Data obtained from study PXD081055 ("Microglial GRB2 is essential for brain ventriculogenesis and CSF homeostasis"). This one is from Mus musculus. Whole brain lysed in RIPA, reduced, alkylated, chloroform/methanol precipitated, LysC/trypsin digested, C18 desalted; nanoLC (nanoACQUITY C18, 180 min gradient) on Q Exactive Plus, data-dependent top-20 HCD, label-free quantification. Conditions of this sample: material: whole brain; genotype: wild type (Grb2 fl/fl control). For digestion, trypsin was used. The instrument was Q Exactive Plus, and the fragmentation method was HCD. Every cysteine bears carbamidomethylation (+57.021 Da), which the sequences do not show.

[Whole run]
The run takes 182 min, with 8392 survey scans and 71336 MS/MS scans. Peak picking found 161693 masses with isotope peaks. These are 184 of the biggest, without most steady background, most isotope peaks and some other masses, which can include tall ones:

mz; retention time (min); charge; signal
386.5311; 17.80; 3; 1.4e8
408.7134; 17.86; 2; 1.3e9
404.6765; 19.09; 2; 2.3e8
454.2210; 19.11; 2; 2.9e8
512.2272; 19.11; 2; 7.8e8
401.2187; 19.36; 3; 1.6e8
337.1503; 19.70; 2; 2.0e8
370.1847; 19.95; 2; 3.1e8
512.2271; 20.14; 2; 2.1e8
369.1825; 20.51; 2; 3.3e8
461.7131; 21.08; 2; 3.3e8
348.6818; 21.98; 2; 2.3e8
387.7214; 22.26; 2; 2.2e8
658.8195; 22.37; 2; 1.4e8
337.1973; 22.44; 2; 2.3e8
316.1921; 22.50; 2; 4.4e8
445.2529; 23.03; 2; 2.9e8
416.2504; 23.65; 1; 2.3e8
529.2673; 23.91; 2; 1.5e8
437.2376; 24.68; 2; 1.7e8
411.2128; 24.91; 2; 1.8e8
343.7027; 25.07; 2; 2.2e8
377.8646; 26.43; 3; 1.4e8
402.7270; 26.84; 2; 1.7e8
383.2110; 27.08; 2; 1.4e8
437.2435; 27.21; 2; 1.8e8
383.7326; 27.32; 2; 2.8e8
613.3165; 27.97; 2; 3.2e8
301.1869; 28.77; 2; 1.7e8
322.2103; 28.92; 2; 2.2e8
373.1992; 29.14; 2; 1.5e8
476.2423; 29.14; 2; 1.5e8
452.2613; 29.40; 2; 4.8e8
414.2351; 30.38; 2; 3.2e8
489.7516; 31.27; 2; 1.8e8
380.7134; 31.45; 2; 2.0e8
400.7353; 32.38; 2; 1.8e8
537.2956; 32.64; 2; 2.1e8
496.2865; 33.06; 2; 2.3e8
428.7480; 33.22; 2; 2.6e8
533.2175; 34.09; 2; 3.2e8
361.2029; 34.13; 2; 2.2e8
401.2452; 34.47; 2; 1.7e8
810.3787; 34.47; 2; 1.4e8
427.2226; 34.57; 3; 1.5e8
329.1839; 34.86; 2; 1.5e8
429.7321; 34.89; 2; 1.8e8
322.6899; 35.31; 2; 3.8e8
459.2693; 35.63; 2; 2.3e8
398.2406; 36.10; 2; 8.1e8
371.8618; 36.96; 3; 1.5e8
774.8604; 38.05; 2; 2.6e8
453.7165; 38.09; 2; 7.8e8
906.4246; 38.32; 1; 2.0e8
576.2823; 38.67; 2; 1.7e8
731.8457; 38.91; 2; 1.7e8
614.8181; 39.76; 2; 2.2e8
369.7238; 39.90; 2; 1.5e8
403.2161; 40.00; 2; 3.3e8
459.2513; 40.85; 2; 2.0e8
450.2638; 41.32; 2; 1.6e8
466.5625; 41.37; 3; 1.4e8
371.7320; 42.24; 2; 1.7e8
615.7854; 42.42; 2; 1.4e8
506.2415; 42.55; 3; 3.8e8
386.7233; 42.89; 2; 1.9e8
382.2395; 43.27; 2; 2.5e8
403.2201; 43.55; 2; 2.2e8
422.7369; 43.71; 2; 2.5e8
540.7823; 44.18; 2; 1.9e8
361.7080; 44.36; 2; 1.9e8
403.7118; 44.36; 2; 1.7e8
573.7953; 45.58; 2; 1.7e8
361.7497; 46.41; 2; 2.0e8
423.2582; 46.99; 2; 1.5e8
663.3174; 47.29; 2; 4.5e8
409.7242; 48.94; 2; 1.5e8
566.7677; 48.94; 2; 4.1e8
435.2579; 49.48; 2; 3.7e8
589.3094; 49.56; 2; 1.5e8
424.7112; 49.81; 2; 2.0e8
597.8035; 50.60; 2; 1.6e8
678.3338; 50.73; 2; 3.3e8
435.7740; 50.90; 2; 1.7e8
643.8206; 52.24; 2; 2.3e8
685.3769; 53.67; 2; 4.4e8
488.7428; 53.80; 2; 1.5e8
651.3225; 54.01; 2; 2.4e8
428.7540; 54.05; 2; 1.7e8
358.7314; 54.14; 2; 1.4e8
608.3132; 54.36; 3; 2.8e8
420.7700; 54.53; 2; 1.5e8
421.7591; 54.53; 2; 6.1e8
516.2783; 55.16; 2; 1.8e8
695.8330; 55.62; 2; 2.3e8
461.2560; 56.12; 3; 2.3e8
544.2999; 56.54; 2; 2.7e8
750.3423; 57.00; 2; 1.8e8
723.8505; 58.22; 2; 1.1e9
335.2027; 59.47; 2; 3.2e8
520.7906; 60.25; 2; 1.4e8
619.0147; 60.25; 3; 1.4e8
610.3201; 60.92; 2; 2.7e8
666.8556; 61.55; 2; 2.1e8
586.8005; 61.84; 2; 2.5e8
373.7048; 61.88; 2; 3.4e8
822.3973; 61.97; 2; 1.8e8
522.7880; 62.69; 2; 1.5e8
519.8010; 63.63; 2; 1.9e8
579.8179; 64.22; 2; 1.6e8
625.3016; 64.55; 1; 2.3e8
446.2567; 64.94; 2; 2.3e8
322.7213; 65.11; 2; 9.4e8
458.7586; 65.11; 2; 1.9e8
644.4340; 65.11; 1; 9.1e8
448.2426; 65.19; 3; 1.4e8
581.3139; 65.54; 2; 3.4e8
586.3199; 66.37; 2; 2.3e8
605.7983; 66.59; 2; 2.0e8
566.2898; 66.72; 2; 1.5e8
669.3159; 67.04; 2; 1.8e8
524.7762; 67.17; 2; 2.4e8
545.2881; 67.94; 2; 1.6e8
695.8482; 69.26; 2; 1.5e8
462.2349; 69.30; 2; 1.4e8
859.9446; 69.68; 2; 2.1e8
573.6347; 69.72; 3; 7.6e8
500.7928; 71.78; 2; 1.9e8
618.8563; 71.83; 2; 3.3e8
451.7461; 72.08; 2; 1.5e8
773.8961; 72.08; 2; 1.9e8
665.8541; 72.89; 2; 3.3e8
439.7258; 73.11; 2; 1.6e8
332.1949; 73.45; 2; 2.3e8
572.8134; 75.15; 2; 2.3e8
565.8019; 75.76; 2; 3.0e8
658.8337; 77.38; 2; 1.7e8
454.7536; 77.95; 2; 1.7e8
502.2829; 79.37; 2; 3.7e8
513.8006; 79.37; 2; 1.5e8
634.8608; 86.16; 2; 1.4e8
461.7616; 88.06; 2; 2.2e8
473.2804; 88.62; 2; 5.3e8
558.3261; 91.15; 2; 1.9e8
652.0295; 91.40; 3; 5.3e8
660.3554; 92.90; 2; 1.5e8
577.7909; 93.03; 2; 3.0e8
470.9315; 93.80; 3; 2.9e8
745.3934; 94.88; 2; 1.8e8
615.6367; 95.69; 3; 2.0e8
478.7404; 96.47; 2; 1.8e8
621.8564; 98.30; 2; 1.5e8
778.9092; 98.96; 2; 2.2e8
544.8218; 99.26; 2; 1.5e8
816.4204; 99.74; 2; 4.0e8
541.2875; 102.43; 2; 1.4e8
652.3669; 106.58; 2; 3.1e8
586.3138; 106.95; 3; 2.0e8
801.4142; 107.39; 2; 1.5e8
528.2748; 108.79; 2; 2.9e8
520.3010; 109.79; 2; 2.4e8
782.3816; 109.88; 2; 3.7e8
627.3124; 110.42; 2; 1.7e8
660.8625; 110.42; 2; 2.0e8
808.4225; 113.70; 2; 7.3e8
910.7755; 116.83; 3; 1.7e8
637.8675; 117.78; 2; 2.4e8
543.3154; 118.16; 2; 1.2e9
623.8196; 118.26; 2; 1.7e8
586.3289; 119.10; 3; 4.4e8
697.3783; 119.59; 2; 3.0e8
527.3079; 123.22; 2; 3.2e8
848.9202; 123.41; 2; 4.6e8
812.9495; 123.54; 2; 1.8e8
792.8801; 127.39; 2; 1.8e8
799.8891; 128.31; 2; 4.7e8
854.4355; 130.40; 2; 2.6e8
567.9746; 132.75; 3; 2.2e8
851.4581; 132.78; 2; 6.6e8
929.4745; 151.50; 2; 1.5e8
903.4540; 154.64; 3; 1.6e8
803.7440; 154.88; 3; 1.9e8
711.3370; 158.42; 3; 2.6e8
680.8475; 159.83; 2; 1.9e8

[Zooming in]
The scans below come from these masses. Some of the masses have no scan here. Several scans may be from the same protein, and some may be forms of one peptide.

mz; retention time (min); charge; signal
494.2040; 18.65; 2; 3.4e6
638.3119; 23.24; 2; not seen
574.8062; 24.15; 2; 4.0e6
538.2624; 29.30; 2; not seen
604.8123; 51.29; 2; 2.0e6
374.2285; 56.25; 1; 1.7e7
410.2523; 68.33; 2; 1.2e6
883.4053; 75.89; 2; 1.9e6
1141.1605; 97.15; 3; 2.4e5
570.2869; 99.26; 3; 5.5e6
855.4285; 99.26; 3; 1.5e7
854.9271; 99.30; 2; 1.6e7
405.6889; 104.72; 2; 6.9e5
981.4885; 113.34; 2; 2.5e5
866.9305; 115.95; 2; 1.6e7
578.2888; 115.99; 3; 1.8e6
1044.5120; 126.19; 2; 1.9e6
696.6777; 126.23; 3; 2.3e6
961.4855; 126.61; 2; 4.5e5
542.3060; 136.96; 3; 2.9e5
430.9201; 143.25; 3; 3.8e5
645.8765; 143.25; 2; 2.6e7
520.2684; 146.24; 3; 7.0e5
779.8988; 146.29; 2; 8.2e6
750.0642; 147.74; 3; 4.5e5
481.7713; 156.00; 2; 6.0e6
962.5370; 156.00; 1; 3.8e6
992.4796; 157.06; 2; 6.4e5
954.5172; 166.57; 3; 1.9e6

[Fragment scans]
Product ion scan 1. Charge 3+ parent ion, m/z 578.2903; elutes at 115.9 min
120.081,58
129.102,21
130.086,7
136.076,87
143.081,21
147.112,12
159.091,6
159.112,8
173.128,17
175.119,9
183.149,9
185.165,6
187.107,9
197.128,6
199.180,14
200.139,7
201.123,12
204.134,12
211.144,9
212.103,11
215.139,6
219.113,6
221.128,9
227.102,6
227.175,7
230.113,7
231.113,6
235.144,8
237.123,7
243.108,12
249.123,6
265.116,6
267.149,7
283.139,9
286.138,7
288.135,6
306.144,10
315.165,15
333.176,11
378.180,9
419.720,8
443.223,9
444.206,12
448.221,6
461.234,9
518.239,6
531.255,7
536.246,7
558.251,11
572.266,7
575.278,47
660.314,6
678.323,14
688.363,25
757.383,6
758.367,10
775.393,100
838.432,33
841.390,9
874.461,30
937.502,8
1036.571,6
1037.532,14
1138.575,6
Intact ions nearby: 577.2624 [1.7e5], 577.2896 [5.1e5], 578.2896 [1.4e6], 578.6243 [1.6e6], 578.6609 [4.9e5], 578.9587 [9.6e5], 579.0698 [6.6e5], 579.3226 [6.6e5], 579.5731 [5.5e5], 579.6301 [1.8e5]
Peptide: AASAFFTYVSLNQEGK (near certain, 99%)
Marked peaks:
- 120.081: F immonium
- 129.102: y1-H2O
- 130.086: y1-NH3
- 136.076: Y immonium
- 143.081: b2
- 147.112: y1
- 173.128: SL-CO internal
- 187.107: y2-NH3
- 201.123: SL internal
- 204.134: y2
- 212.103: b3-H2O
- 219.113: AF internal
- 221.128: FT-CO internal
- 230.113: b3
- 231.113: FT-H2O internal
- 237.123: TY-CO internal
- 243.108: NQ internal
- 249.123: FT internal
- 265.116: TY internal
- 283.139: b4-H2O
- 288.135: SAF-H2O internal
- 306.144: SAF internal
- 315.165: y3-H2O
- 333.176: y3
- 443.223: y4-H2O
- 444.206: y4-NH3
- 448.221: b5
- 461.234: y4
- 558.251: y5-NH3
- 575.278: y5
- 678.323: b7-H2O
- 688.363: y6
- 757.383: y7-H2O
- 758.367: y7-NH3
- 775.393: y7
- 841.390: b8-H2O
- 874.461: y8
- 1037.532: y9
- 1138.575: y10

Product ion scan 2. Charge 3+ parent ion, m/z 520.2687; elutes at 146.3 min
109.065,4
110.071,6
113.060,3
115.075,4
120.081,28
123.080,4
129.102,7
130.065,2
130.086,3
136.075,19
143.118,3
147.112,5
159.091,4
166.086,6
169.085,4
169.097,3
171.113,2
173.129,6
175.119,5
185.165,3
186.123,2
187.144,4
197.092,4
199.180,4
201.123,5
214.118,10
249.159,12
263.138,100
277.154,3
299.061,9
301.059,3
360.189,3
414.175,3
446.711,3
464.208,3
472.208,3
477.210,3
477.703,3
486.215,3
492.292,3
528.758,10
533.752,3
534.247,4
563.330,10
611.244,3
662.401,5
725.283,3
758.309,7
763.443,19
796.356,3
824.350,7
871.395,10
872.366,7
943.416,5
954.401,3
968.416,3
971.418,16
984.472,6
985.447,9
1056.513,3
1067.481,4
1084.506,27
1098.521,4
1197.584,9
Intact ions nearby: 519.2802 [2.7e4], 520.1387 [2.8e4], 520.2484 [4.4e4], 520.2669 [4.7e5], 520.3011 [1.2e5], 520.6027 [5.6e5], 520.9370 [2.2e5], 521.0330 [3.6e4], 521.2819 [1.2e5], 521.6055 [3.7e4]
Peptide: VNSEQEHFLIVPF (near certain, 99%)
Marked peaks:
- 110.071: H immonium
- 120.081: F immonium
- 166.086: y1
- 186.123: a2
- 197.092: b2-NH3
- 214.118: b2
- 263.138: y2
- 414.175: EHF internal
- 477.210: b8-H2O++
- 477.703: b8-NH3++
- 486.215: b8++
- 533.752: b9-H2O++
- 534.247: b9-NH3++
- 796.356: a7
- 824.350: b7
- 954.401: b8-NH3
- 971.418: b8
- 1056.513: a9
- 1067.481: b9-NH3
- 1084.506: b9
- 1197.584: b10

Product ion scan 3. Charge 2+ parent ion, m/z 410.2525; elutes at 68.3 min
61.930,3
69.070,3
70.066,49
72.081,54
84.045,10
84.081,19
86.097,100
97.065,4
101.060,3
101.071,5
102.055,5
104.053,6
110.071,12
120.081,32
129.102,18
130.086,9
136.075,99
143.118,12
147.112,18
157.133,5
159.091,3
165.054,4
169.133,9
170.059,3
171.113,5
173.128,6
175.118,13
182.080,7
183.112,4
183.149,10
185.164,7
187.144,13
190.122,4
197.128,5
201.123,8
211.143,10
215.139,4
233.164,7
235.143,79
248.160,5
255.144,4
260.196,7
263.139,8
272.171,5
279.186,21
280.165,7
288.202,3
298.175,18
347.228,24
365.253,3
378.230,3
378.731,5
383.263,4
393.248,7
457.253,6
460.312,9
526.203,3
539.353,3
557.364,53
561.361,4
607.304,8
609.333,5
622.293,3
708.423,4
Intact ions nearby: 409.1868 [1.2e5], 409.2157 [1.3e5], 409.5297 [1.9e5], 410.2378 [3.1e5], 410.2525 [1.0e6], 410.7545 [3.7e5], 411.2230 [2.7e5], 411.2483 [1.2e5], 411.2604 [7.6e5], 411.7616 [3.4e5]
Peptide: YVPLSLK (near certain, 98%)
Marked peaks:
- 70.066: P immonium
- 72.081: V immonium
- 84.081: K-NH3 immonium
- 86.097: L/I immonium
- 129.102: y1-H2O
- 130.086: y1-NH3
- 136.075: Y immonium
- 147.112: y1
- 169.133: VP-CO internal
- 173.128: LS-CO internal
- 183.112: LS-H2O internal
- 183.149: PL-CO internal
- 197.128: VP internal
- 201.123: LS internal
- 211.143: PL internal
- 235.143: a2
- 260.196: y2
- 263.139: b2
- 279.186: y5++
- 280.165: PLS-H2O internal
- 298.175: PLS internal
- 347.228: y3
- 460.312: y4
- 539.353: y5-H2O
- 557.364: y5

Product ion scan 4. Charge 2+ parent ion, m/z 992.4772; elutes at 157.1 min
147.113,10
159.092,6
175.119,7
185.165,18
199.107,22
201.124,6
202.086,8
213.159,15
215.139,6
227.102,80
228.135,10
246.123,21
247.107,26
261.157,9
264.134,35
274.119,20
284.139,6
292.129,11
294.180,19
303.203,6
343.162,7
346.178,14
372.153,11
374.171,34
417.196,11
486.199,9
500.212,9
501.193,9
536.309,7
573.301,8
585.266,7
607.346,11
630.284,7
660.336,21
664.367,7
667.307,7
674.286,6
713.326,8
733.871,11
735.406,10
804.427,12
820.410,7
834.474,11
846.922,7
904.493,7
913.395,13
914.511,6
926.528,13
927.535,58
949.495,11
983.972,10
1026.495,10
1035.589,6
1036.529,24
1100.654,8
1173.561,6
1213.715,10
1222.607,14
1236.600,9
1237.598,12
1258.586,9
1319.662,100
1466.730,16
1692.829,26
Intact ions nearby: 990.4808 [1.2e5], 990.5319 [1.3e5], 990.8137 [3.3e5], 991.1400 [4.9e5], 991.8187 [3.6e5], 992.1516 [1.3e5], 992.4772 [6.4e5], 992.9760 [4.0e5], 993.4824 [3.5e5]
Peptide: QYPEFPWSDVQAEIFK (near certain, 99%)
Marked peaks:
- 147.113: y1
- 159.092: W immonium
- 199.107: PE-CO internal
- 227.102: PE internal
- 228.135: VQ internal
- 261.157: IF internal
- 264.134: a2
- 274.119: b2-H2O
- 284.139: PW internal
- 292.129: b2
- 294.180: y2
- 343.162: DVQ internal
- 372.153: b3-NH3
- 374.171: PEF internal
- 486.199: PWSD internal
- 500.212: b4-H2O
- 501.193: b4-NH3
- 536.309: y4
- 585.266: PWSDV internal
- 607.346: y5
- 660.336: y11++
- 713.326: PWSDVQ internal
- 733.871: y12++
- 735.406: y6
- 834.474: y7
- 846.922: y14++
- 949.495: y8
- 983.972: parent-NH3++
- 1036.529: y9
- 1222.607: y10
- 1319.662: y11
- 1466.730: y12
- 1692.829: y14

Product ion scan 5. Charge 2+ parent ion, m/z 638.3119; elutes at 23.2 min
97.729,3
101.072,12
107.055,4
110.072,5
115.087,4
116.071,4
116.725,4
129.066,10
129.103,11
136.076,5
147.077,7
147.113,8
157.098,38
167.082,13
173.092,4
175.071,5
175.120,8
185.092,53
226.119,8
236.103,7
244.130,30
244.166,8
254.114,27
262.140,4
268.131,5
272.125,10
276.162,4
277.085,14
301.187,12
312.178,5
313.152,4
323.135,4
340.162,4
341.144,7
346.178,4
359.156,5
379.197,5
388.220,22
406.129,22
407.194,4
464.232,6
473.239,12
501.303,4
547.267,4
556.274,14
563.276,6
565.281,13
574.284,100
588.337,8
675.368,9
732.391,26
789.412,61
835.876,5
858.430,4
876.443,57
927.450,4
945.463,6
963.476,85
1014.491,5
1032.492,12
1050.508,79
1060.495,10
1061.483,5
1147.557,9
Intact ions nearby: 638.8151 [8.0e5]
Peptide: GAPSSSGGSSISGPK (near certain, 99%)
Marked peaks:
- 101.072: a2
- 129.066: b2
- 129.103: y1-H2O
- 147.077: SS-CO internal
- 147.113: y1
- 157.098: PS-CO internal
- 167.082: PS-H2O internal
- 175.071: SS internal
- 185.092: PS internal
- 226.119: b3
- 244.166: y2
- 254.114: PSS-H2O internal
- 272.125: PSS internal
- 301.187: y3
- 313.152: b4
- 359.156: PSSS internal
- 388.220: y4
- 473.239: y11-H2O++
- 501.303: y5
- 565.281: y13-H2O++
- 574.284: y13++
- 588.337: y6
- 675.368: y7
- 732.391: y8
- 789.412: y9
- 858.430: y10-H2O
- 876.443: y10
- 945.463: y11-H2O
- 963.476: y11
- 1032.492: y12-H2O
- 1050.508: y12
- 1147.557: y13

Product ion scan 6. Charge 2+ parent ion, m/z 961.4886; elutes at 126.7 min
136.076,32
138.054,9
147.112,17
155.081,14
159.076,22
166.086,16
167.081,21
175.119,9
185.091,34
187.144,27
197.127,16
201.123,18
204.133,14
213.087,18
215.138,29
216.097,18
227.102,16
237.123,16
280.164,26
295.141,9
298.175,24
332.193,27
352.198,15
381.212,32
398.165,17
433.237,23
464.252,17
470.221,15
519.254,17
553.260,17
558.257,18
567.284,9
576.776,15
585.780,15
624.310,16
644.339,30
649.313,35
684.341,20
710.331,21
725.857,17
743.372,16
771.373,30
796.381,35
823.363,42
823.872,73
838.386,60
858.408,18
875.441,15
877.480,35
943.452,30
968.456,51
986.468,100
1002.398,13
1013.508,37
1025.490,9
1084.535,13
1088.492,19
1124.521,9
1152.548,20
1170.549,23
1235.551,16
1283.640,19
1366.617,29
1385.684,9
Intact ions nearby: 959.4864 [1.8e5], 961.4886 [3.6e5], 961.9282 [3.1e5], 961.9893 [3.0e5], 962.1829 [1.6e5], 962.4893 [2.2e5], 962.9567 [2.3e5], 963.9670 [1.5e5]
Peptide: TLHSQGFSQPSLTTLSAF (near certain, 99%)
Marked peaks:
- 166.086: y1
- 187.144: a2
- 197.127: b2-H2O
- 215.138: b2
- 237.123: y2
- 280.164: PSL-H2O internal
- 298.175: PSL internal
- 352.198: b3
- 567.284: b5
- 576.776: b11-H2O++
- 585.780: b11++
- 624.310: b6
- 684.341: b13-NH3++
- 743.372: b14++
- 771.373: b7
- 858.408: b8
- 968.456: b9-H2O
- 986.468: b9
- 1152.548: b11-H2O
- 1170.549: b11
- 1283.640: b12

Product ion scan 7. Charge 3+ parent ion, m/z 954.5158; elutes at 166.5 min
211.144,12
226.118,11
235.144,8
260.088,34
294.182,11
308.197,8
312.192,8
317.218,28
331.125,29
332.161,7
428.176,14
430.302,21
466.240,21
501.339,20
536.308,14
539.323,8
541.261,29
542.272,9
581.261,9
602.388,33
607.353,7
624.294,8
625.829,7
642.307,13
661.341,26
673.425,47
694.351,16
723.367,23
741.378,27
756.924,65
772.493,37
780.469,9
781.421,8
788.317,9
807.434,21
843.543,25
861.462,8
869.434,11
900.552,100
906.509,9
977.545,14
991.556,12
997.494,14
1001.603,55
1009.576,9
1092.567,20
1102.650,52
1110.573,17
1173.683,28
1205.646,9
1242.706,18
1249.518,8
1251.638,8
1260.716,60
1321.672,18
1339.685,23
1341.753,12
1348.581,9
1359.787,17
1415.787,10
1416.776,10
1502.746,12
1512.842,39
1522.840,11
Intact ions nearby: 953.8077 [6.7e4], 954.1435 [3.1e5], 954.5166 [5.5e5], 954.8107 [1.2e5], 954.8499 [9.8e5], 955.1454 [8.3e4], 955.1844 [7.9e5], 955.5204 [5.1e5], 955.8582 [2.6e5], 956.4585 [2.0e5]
Peptide: SGDAPITVQQLGTAYVSATTGAVATALGLK (near certain, 99%)
Marked peaks:
- 211.144: PI internal
- 260.088: b3
- 294.182: PIT-H2O internal
- 312.192: PIT internal
- 317.218: y3
- 331.125: b4
- 428.176: b5
- 430.302: y4
- 501.339: y5
- 539.323: PITVQ internal
- 541.261: b6
- 602.388: y6
- 624.294: b7-H2O
- 642.307: b7
- 673.425: y7
- 723.367: b8-H2O
- 741.378: b8
- 772.493: y8
- 869.434: b9
- 900.552: y10
- 997.494: b10
- 1001.603: y11
- 1092.567: b11-H2O
- 1102.650: y12
- 1110.573: b11
- 1173.683: y13
- 1242.706: y14-H2O
- 1260.716: y14
- 1321.672: b14-H2O
- 1339.685: b14
- 1359.787: y15
- 1502.746: b15
- 1522.840: y16

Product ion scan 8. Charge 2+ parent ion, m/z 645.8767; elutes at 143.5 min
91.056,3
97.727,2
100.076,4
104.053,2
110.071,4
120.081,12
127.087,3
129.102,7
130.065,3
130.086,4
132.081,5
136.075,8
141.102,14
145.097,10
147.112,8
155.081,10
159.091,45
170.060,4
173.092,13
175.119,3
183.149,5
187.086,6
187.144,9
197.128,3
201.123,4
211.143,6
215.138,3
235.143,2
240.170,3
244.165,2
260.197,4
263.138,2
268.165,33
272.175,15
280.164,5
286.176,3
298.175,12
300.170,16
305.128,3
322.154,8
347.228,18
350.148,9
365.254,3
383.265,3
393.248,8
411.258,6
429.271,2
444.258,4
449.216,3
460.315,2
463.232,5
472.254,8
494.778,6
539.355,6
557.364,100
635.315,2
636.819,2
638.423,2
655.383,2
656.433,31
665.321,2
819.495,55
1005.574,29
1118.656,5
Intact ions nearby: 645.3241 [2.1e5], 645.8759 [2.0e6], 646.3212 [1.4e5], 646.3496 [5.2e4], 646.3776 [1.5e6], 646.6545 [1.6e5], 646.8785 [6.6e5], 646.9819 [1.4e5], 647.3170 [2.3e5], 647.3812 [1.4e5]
Against scan 3, the neutral mass is about 471.25 Da heavier. Shared peaks include scan 3's y1, y2, y3, y4 and y5.
Peptide: ATLWYVPLSLK (near certain, 99%)
Marked peaks:
- 129.102: y1-H2O
- 130.086: y1-NH3
- 136.075: Y immonium
- 145.097: a2
- 147.112: y1
- 155.081: b2-H2O
- 159.091: W immonium
- 173.092: b2
- 183.149: PL-CO internal
- 187.144: TL-CO internal
- 197.128: VP internal
- 201.123: LS internal
- 211.143: PL internal
- 215.138: TL internal
- 235.143: YV-CO internal
- 260.197: y2
- 263.138: YV internal
- 268.165: b3-H2O
- 272.175: LW-CO internal
- 280.164: PLS-H2O internal
- 286.176: b3
- 298.175: PLS internal
- 300.170: LW internal
- 322.154: WY-CO internal
- 347.228: y3
- 350.148: WY internal
- 411.258: PLSL internal
- 444.258: a4
- 449.216: WYV internal
- 460.315: y4
- 463.232: LWY internal
- 472.254: b4
- 494.778: y8-NH3++
- 539.355: y5-H2O
- 557.364: y5
- 635.315: b5
- 638.423: y6-H2O
- 656.433: y6
- 819.495: y7
- 1005.574: y8
- 1118.656: y9

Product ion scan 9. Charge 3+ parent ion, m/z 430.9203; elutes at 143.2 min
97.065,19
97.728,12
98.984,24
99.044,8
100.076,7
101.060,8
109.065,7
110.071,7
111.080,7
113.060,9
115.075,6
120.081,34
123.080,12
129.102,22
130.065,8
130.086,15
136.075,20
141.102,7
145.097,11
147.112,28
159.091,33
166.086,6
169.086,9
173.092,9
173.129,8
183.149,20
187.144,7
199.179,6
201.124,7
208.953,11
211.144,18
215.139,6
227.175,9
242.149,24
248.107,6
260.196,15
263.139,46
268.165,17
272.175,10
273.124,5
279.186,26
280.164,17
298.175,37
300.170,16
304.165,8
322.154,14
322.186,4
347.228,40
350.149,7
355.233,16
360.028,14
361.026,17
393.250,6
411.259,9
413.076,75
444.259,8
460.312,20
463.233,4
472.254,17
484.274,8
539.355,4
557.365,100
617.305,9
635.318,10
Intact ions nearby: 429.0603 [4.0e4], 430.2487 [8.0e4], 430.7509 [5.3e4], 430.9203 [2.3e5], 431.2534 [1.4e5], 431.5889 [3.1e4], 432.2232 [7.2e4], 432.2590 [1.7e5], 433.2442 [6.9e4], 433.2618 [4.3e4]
Same neutral mass as scan 8, in a different charge state and at about the same time. Recurring here: scan 8's b2, b4, b5, y1, y2, y3, y4 and y5.
Peptide: ATLWYVPLSLK (near certain, 99%)
Marked peaks:
- 129.102: y1-H2O
- 130.086: y1-NH3
- 136.075: Y immonium
- 145.097: a2
- 147.112: y1
- 159.091: W immonium
- 173.092: b2
- 260.196: y2
- 268.165: b3-H2O
- 279.186: y5++
- 280.164: PLS-H2O internal
- 298.175: PLS internal
- 347.228: y3
- 411.259: PLSL internal
- 444.259: a4
- 460.312: y4
- 463.233: LWY internal
- 472.254: b4
- 539.355: y5-H2O
- 557.365: y5
- 617.305: b5-H2O
- 635.318: b5

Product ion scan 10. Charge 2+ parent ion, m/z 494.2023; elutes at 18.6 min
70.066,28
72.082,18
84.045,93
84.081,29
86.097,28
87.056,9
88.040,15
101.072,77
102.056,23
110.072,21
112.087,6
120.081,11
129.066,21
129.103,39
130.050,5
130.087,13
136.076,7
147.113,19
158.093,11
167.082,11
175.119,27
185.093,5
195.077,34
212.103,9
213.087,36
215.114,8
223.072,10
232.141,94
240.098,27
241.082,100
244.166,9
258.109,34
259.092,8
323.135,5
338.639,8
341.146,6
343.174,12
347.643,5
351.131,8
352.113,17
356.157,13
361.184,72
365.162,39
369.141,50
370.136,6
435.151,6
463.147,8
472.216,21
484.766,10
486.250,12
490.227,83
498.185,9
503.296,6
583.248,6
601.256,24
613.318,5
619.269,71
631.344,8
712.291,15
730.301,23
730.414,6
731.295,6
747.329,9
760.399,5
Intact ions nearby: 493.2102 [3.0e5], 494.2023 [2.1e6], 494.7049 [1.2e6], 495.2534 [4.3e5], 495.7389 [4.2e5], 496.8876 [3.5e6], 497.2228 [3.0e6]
Peptide: (pyro)-QEQEEEGR (near certain, 99%)
Marked peaks:
- 84.045: a1
- 101.072: Q immonium
- 102.056: E immonium
- 112.087: R-NH3 immonium
- 158.093: y1-NH3
- 175.119: y1
- 213.087: a2
- 215.114: y2-NH3
- 223.072: b2-H2O
- 232.141: y2
- 240.098: EQ-H2O internal
- 241.082: b2
- 258.109: EQ internal
- 259.092: EE internal
- 341.146: a3
- 343.174: y3-H2O
- 351.131: b3-H2O
- 352.113: b3-NH3
- 361.184: y3
- 365.162: y6-H2O++
- 369.141: b3
- 472.216: y4-H2O
- 490.227: y4
- 498.185: b4
- 601.256: y5-H2O
- 619.269: y5
- 730.301: y6-NH3
- 747.329: y6

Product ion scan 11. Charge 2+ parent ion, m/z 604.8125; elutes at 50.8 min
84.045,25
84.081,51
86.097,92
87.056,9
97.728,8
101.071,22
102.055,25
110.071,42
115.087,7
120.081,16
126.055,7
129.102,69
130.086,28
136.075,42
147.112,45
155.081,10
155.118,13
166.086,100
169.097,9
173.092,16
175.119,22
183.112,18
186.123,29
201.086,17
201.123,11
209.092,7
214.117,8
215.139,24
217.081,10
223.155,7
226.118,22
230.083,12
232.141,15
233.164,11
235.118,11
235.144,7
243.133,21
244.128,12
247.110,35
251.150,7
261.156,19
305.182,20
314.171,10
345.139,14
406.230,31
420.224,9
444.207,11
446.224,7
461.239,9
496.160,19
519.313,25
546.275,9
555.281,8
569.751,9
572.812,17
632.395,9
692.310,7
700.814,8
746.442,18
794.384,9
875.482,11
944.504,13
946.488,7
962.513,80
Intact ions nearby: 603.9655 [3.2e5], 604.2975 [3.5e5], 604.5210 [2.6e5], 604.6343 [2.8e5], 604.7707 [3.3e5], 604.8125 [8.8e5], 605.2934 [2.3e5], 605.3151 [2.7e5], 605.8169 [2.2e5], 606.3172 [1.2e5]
Peptide: VM(ox)SENILTGTK (near certain, 99%)
Marked peaks:
- 84.045: E-H2O immonium
- 84.081: K-NH3 immonium
- 86.097: L/I immonium
- 87.056: N immonium
- 102.055: E immonium
- 129.102: y1-H2O
- 130.086: y1-NH3
- 147.112: y1
- 183.112: b2-CH4SO
- 247.110: b2
- 305.182: y3
- 406.230: y4
- 444.207: SENI internal
- 519.313: y5
- 546.275: y10-H2O++
- 555.281: y10++
- 572.812: parent-CH4SO++
- 632.395: y6
- 746.442: y7
- 875.482: y8
- 944.504: y9-H2O
- 962.513: y9

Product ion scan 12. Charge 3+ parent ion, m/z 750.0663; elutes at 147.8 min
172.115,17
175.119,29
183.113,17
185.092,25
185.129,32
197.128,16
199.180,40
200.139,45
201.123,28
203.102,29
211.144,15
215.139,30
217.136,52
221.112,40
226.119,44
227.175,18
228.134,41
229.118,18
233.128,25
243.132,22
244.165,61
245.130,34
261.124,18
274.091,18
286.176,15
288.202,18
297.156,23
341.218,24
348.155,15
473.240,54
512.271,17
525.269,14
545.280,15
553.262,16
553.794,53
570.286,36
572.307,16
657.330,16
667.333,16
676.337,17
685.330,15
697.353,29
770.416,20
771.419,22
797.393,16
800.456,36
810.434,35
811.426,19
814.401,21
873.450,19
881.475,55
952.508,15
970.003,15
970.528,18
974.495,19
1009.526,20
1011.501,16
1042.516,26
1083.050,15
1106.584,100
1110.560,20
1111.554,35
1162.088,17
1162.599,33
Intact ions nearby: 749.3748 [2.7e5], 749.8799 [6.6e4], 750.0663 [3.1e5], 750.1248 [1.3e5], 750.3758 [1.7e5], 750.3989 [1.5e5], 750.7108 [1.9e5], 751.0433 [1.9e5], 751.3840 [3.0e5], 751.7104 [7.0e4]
Peptide: ILDGGNPFLDVPQALNATTYK isolated at M+1 (very likely, 90%)
Marked peaks:
- 199.180: a2
- 227.175: b2
- 297.156: PQA internal
- 473.240: PFLD internal
- 512.271: y4
- 545.280: y10-NH3++
- 553.262: b6-NH3
- 553.794: y10++
- 570.286: b6
- 572.307: PFLDV internal
- 667.333: b7
- 697.353: y6
- 797.393: b8-NH3
- 810.434: y7
- 814.401: b8
- 881.475: y8
- 1009.526: y9
- 1042.516: b10
- 1106.584: y10

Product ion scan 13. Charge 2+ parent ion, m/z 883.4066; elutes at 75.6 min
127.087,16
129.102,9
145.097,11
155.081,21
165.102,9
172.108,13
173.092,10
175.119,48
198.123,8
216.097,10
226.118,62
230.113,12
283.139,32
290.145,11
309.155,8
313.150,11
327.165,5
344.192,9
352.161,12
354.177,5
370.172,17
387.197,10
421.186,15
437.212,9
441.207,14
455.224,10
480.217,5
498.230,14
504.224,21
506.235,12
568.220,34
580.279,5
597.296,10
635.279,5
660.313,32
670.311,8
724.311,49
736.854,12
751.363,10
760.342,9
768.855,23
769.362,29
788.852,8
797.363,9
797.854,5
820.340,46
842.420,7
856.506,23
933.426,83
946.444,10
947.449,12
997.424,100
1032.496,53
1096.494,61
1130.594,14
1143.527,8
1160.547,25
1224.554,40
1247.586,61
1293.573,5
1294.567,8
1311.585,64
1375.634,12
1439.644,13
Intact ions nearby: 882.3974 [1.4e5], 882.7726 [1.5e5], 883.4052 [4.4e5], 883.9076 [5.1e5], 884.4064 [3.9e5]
Peptide: TAGPQSQVLCGVM(ox)MDR (very likely, 95%)
Marked peaks:
- 145.097: a2
- 155.081: b2-H2O
- 173.092: b2
- 175.119: y1
- 198.123: PQ-CO internal
- 216.097: QS internal
- 226.118: PQ internal
- 230.113: b3
- 283.139: GPQ internal
- 290.145: y2
- 309.155: b4-H2O
- 313.150: PQS internal
- 327.165: b4
- 354.177: AGPQ internal
- 370.172: GPQS internal
- 421.186: y3
- 437.212: b5-H2O
- 441.207: PQSQ internal
- 455.224: b5
- 504.224: y4-CH4SO
- 568.220: y4
- 660.313: y6-CH4SO
- 670.311: b7
- 724.311: y6
- 736.854: y13-CH4SO++
- 760.342: y13-NH3++
- 768.855: y13++
- 769.362: y13++ 13C
- 788.852: y14-NH3++
- 797.363: y14++
- 820.340: y7-CH4SO
- 933.426: y8-CH4SO
- 997.424: y8
- 1032.496: y9-CH4SO
- 1096.494: y9
- 1160.547: y10-CH4SO
- 1224.554: y10
- 1247.586: y11-CH4SO
- 1293.573: y11-H2O
- 1294.567: y11-NH3
- 1311.585: y11
- 1439.644: y12

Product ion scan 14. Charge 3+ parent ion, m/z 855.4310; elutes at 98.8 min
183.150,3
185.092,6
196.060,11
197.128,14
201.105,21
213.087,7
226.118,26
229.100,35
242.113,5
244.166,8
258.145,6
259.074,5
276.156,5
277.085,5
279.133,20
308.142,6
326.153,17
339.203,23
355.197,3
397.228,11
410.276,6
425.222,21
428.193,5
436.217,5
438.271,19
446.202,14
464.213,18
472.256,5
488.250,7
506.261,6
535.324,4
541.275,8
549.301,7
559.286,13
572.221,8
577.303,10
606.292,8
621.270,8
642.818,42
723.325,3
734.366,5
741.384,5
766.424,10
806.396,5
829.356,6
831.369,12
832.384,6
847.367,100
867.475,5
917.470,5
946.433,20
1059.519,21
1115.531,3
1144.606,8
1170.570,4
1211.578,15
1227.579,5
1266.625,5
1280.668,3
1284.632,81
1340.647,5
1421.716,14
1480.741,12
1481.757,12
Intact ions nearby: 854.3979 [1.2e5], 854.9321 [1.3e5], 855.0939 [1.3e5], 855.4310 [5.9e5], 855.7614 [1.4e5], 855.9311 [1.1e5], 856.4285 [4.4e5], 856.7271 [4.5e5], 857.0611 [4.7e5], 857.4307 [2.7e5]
Peptide: VSLNQEGKPMPVPQLVPETEDEK (very likely, 90%)
Marked peaks:
- 258.145: y2-H2O
- 276.156: y2
- 326.153: PMP internal
- 339.203: PQL internal
- 425.222: PMPV internal
- 438.271: VPQL internal
- 535.324: PVPQL internal
- 572.221: PETED internal
- 621.270: y5
- 642.818: y11++
- 806.396: y14++
- 829.356: y7-H2O
- 847.367: y7
- 946.433: y8
- 1059.519: y9
- 1266.625: y11-H2O
- 1280.668: b12
- 1284.632: y11
- 1480.741: y13
- 1481.757: y13 13C

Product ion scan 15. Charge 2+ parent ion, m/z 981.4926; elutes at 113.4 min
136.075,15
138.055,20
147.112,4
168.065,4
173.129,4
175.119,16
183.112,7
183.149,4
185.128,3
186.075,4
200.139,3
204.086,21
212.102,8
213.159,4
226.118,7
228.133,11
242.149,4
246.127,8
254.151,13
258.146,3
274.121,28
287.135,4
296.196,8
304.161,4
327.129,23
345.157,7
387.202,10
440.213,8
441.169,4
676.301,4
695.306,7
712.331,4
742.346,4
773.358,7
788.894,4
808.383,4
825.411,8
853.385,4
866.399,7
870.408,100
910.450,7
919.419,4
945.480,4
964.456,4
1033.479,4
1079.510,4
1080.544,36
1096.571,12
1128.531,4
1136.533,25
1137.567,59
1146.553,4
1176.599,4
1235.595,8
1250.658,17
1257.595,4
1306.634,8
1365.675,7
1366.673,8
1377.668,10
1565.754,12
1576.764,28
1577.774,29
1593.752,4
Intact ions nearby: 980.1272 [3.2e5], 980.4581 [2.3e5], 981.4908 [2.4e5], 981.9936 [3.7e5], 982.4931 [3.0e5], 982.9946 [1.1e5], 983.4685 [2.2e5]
Peptide: ASLNPNDLGPLPPGWEER (near certain, 99%)
Marked peaks:
- 175.119: y1
- 200.139: LN-CO internal
- 212.102: NP internal
- 228.133: LN internal
- 254.151: b3-H2O
- 287.135: y2-NH3
- 304.161: y2
- 327.129: PND internal
- 440.213: PNDL internal
- 441.169: NPND internal
- 676.301: y5
- 695.306: b7-NH3
- 712.331: b7
- 773.358: y6
- 788.894: y14++
- 808.383: b8-NH3
- 825.411: b8
- 853.385: y7-NH3
- 870.408: y7
- 1080.544: y9
- 1137.567: y10
- 1250.658: y11
- 1365.675: y12
- 1366.673: y12 13C
- 1576.764: y14
- 1577.774: y14 13C

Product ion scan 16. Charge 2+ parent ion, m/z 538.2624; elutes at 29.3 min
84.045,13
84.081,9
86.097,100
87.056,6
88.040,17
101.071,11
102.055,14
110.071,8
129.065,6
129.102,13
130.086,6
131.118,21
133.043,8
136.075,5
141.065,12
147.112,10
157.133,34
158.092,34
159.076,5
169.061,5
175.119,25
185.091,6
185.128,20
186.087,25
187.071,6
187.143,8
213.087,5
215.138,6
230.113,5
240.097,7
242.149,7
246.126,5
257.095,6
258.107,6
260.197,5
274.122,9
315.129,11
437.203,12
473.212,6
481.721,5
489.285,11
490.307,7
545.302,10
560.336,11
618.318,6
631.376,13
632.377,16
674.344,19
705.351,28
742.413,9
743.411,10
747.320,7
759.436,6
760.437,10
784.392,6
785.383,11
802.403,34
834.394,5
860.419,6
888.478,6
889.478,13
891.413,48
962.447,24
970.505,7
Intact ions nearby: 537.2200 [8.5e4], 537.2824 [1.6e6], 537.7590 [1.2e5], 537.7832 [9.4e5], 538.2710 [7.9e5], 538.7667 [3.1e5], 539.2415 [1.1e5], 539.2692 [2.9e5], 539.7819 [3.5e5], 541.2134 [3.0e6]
Peptide: LCQEEQLR (near certain, 99%)
Marked peaks:
- 84.045: E-H2O immonium
- 86.097: L/I immonium
- 101.071: Q immonium
- 102.055: E immonium
- 133.043: C(cam) immonium
- 158.092: y1-NH3
- 175.119: y1
- 246.126: a2
- 274.122: b2
- 473.212: y7-NH3++
- 481.721: y7++
- 545.302: y4
- 674.344: y5
- 784.392: y6-H2O
- 785.383: y6-NH3
- 802.403: y6
- 962.447: y7
Probable second peptide in the scan: NAEQAATQLK, charge 2, m/z 537.28; its peaks: y1 147.112, b2 186.087, y2 260.197, b3 315.129, y5 560.336, y6 631.376, y7 759.436, y8 888.478

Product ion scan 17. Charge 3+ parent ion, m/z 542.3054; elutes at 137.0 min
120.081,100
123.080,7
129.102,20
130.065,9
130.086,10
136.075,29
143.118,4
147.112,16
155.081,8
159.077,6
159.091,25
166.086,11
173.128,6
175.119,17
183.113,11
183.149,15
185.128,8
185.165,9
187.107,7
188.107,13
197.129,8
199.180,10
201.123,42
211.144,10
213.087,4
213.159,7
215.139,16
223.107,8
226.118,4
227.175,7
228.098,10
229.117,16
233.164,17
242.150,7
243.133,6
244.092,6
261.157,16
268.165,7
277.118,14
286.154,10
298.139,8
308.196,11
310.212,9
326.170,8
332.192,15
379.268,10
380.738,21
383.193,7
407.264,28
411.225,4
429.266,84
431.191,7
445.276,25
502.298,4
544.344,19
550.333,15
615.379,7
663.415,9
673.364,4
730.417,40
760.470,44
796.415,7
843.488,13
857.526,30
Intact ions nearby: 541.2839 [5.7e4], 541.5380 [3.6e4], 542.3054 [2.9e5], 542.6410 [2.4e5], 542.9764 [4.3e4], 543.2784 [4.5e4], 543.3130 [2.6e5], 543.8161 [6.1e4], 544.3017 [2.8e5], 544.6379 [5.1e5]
Peptide: VSVGPLDQVWVIANK (near certain, 99%)
Marked peaks:
- 129.102: y1-H2O
- 130.086: y1-NH3
- 147.112: y1
- 159.091: W immonium
- 187.107: b2
- 261.157: y2
- 268.165: b3-H2O
- 332.192: y3
- 445.276: y4
- 544.344: y5
- 730.417: y6
- 796.415: b8

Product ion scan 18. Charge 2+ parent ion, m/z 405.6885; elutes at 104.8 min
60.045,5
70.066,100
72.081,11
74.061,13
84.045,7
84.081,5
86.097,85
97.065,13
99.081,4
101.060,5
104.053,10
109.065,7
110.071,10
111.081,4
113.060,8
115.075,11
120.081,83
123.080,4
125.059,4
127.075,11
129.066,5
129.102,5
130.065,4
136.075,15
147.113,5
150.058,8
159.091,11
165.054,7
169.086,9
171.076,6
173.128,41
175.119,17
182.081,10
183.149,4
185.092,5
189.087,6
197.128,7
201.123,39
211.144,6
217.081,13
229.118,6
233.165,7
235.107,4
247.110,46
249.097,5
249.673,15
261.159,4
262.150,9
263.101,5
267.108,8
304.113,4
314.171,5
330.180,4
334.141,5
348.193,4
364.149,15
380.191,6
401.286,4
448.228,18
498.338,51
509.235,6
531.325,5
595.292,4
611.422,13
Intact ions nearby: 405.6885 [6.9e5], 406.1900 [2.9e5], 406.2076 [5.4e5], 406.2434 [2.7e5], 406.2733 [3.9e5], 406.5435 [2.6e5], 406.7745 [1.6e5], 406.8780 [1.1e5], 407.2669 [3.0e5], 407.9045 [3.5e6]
Peptide: no confident match

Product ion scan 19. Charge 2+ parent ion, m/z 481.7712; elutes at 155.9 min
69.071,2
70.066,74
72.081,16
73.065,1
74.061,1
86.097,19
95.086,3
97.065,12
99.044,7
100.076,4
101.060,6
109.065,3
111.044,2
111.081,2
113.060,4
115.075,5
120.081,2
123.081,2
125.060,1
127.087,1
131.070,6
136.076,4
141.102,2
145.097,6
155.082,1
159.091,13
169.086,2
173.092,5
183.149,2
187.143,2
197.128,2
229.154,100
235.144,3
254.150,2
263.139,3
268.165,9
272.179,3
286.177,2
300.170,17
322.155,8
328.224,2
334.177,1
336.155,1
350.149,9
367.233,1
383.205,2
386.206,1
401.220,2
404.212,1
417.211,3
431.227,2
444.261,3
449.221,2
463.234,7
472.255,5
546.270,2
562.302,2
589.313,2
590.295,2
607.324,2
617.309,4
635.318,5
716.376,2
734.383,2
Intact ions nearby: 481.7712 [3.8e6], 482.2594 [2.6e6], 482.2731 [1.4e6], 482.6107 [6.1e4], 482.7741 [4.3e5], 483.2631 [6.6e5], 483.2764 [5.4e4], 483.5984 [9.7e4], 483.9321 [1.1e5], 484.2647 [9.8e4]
Compared with scan 8, this peptide measures about 328.21 Da lighter. Shared peaks include scan 8's b2, b3, b4 and b5. Moved by the same mass: scan 8's y5 to 229.154 (y2 here), y6 to 328.224 (y3 here).
Peptide: ATLWYVPL (very likely, 95%)
Marked peaks:
- 70.066: P immonium
- 72.081: V immonium
- 74.061: T immonium
- 86.097: L/I immonium
- 136.076: Y immonium
- 145.097: a2
- 155.082: b2-H2O
- 159.091: W immonium
- 173.092: b2
- 197.128: VP internal
- 229.154: y2
- 235.144: YV-CO internal
- 263.139: YV internal
- 268.165: b3-H2O
- 286.177: b3
- 300.170: LW internal
- 322.155: WY-CO internal
- 328.224: y3
- 350.149: WY internal
- 383.205: TLW-H2O internal
- 401.220: TLW internal
- 444.261: a4
- 449.221: WYV internal
- 463.234: LWY internal
- 472.255: b4
- 546.270: WYVP internal
- 562.302: LWYV internal
- 607.324: a5
- 617.309: b5-H2O
- 635.318: b5
- 716.376: b6-H2O
- 734.383: b6

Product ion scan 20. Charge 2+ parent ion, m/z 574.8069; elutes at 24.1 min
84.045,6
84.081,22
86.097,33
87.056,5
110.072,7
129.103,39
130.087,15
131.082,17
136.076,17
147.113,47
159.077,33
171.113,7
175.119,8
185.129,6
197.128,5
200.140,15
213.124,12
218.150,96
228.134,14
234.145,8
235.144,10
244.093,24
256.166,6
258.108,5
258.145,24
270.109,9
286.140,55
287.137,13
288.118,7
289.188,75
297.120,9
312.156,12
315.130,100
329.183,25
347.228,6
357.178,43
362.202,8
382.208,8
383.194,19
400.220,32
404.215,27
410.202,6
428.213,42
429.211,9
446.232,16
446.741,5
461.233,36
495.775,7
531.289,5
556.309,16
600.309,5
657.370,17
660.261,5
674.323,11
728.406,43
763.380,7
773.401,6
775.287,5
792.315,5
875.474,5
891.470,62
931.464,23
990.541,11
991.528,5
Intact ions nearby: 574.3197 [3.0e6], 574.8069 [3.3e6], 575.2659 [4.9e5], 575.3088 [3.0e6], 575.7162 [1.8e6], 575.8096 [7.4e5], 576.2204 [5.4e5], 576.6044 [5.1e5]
Peptide: SAVYAARPDAK (near certain, 99%)
Marked peaks:
- 84.081: K-NH3 immonium
- 129.103: y1-H2O
- 130.087: y1-NH3
- 131.082: a2
- 136.076: Y immonium
- 147.113: y1
- 159.077: b2
- 200.140: y2-H2O
- 218.150: y2
- 258.145: b3
- 329.183: y6++
- 446.232: y8++
- 495.775: y9++
- 531.289: y10++
- 657.370: y6
- 728.406: y7
- 891.470: y8
- 931.464: b9
- 990.541: y9

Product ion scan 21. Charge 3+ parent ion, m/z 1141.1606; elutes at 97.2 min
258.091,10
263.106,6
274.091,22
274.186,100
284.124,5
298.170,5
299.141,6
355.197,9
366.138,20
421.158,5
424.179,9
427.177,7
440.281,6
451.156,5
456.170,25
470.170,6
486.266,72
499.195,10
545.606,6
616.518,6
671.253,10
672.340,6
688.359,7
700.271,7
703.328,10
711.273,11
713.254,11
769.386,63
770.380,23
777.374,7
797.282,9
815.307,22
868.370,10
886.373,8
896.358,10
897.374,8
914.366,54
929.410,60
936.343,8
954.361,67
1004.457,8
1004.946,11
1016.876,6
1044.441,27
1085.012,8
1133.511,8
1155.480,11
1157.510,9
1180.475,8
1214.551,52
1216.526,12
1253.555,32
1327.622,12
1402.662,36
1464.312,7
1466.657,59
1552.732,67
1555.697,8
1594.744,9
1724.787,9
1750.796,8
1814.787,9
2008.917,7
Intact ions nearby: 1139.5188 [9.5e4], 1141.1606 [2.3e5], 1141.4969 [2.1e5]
Peptide: SGPAEEEDVPGSPCPDAGDPQLGLDCPGEPDVR isolated at M+2 (near certain, 99%)
Marked peaks:
- 258.091: PC internal
- 274.186: y2
- 284.124: PDA internal
- 424.179: b5-H2O
- 456.170: PDAGD internal
- 470.170: PCPD internal
- 486.266: y4
- 499.195: PGSPC internal
- 671.253: PAEEED internal
- 672.340: y6
- 700.271: b7
- 769.386: y7
- 797.282: b8-H2O
- 815.307: b8
- 886.373: a9
- 896.358: b9-H2O
- 914.366: b9
- 929.410: y8
- 1004.457: y19++
- 1044.441: y9
- 1155.480: b12
- 1157.510: y10
- 1214.551: y11
- 1253.555: y24++
- 1327.622: y12
- 1552.732: y14
- 1724.787: y16

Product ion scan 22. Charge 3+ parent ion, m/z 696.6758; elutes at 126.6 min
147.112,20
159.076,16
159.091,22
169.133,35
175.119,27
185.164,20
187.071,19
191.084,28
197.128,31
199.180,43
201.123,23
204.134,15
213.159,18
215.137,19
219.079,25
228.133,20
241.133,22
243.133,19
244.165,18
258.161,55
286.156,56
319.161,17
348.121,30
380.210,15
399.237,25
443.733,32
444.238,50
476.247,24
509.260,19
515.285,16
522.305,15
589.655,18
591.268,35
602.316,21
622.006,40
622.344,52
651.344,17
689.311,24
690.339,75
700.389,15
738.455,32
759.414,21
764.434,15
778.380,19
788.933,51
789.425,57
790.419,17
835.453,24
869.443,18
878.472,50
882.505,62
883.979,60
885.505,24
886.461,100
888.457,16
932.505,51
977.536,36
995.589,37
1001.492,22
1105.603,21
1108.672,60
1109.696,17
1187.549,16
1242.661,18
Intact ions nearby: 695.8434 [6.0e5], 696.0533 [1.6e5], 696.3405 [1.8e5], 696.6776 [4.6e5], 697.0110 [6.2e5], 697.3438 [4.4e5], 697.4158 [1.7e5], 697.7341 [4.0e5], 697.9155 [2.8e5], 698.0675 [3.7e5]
Peptide: SMEIEVLVDADPVVDNSQK (near certain, 99%)
Marked peaks:
- 147.112: y1
- 191.084: a2
- 219.079: b2
- 348.121: b3
- 443.733: y8++
- 476.247: y4
- 591.268: y5
- 689.311: b6
- 690.339: y6
- 886.461: y8
- 1001.492: y9
- 1187.549: y11

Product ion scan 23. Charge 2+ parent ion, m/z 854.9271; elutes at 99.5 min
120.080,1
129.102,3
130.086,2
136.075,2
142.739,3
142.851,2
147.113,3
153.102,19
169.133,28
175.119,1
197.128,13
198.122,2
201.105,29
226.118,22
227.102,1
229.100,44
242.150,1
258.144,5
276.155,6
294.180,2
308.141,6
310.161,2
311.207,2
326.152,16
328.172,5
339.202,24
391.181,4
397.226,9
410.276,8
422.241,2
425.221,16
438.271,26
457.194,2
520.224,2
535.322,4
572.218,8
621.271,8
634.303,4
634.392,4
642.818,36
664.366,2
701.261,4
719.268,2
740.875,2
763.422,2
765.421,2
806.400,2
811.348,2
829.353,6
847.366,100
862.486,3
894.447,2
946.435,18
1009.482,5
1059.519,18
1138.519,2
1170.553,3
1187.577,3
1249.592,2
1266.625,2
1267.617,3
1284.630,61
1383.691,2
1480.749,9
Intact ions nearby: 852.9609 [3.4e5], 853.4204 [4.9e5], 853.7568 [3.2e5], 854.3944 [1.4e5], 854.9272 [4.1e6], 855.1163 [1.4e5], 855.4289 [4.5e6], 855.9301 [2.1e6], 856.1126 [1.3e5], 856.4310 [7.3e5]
Relative to scan 14, this peptide measures about 855.43 Da lighter. The peaks in common include that scan's y5, y7, y8, y9, y11, y11++, y13 and y14++.
Peptide: PMPVPQLVPETEDEK (near certain, 99%)
Marked peaks:
- 129.102: y1-H2O
- 130.086: y1-NH3
- 147.113: y1
- 169.133: PV-CO internal
- 197.128: PV internal
- 198.122: PQ-CO internal
- 201.105: a2
- 226.118: PQ internal
- 227.102: PE internal
- 229.100: b2
- 242.150: QL internal
- 258.144: y2-H2O
- 276.155: y2
- 294.180: PVP internal
- 308.141: b3-H2O
- 326.152: b3
- 339.202: PQL internal
- 391.181: y3
- 397.226: a4
- 422.241: PVPQ internal
- 425.221: b4
- 438.271: VPQL internal
- 457.194: PETE internal
- 520.224: y4
- 535.322: PVPQL internal
- 572.218: PETED internal
- 621.271: y5
- 634.303: y11-NH3++
- 634.392: PVPQLV internal
- 642.818: y11++
- 664.366: PQLVPE internal
- 701.261: PETEDE internal
- 740.875: y13++
- 763.422: b7
- 806.400: y14++
- 829.353: y7-H2O
- 847.366: y7
- 862.486: b8
- 946.435: y8
- 1059.519: y9
- 1170.553: y10-NH3
- 1187.577: y10
- 1266.625: y11-H2O
- 1284.630: y11
- 1383.691: y12
- 1480.749: y13

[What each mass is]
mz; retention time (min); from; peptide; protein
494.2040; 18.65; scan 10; (pyro)-QEQEEEGR; Acot7
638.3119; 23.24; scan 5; GAPSSSGGSSISGPK; Dclk2
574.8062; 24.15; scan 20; SAVYAARPDAK; Add1
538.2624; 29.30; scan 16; LCQEEQLR; Psd2
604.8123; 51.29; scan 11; VM(ox)SENILTGTK; Acot7
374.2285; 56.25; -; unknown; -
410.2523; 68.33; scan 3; YVPLSLK; Acot7
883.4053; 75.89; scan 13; TAGPQSQVLCGVM(ox)MDR; Add1
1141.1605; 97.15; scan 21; SGPAEEEDVPGSPCPDAGDPQLGLDCPGEPDVR isolated at M+2; Psd2
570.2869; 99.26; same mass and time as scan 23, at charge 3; PMPVPQLVPETEDEK; Acot7
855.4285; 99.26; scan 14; VSLNQEGKPMPVPQLVPETEDEK; Acot7
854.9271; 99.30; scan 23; PMPVPQLVPETEDEK; Acot7
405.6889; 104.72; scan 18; unknown; -
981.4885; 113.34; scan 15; ASLNPNDLGPLPPGWEER; Nedd4l
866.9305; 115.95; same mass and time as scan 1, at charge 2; AASAFFTYVSLNQEGK; Acot7
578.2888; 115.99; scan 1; AASAFFTYVSLNQEGK; Acot7
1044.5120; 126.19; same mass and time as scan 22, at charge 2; SMEIEVLVDADPVVDNSQK; Acot7
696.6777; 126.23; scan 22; SMEIEVLVDADPVVDNSQK; Acot7
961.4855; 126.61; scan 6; TLHSQGFSQPSLTTLSAF; Prepl
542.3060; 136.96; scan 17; VSVGPLDQVWVIANK; Tecpr1
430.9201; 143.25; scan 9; ATLWYVPLSLK; Acot7
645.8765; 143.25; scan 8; ATLWYVPLSLK; Acot7
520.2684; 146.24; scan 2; VNSEQEHFLIVPF; Add1
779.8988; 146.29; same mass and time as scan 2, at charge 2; VNSEQEHFLIVPF; Add1
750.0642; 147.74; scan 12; ILDGGNPFLDVPQALNATTYK isolated at M+1; Psd2
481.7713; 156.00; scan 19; ATLWYVPL; Acot7
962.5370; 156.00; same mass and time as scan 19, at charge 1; ATLWYVPL; Acot7
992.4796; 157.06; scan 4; QYPEFPWSDVQAEIFK; Ttll12
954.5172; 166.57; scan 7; SGDAPITVQQLGTAYVSATTGAVATALGLK; Sfxn3

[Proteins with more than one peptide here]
- Scans 1, 3, 8, 9, 10, 11, 14, 19, 22 and 23: 9 peptides of Cytosolic acyl coenzyme A thioester hydrolase (Acot7, Q91V12). These scans cover residues 143-153, 159-169, 185-192, 304-322 and 326-356 of its 381 residues.
- Scans 2, 13 and 20: 3 peptides of Alpha-adducin (Add1, Q9QYC0). These scans cover residues 173-185, 225-235 and 516-531 of its 735 residues.
- Scans 12, 16 and 21: 3 peptides of PH and SEC7 domain-containing protein 2 (Psd2, Q6P1I6). These scans cover residues 99-131, 492-512 and 651-658 of its 770 residues.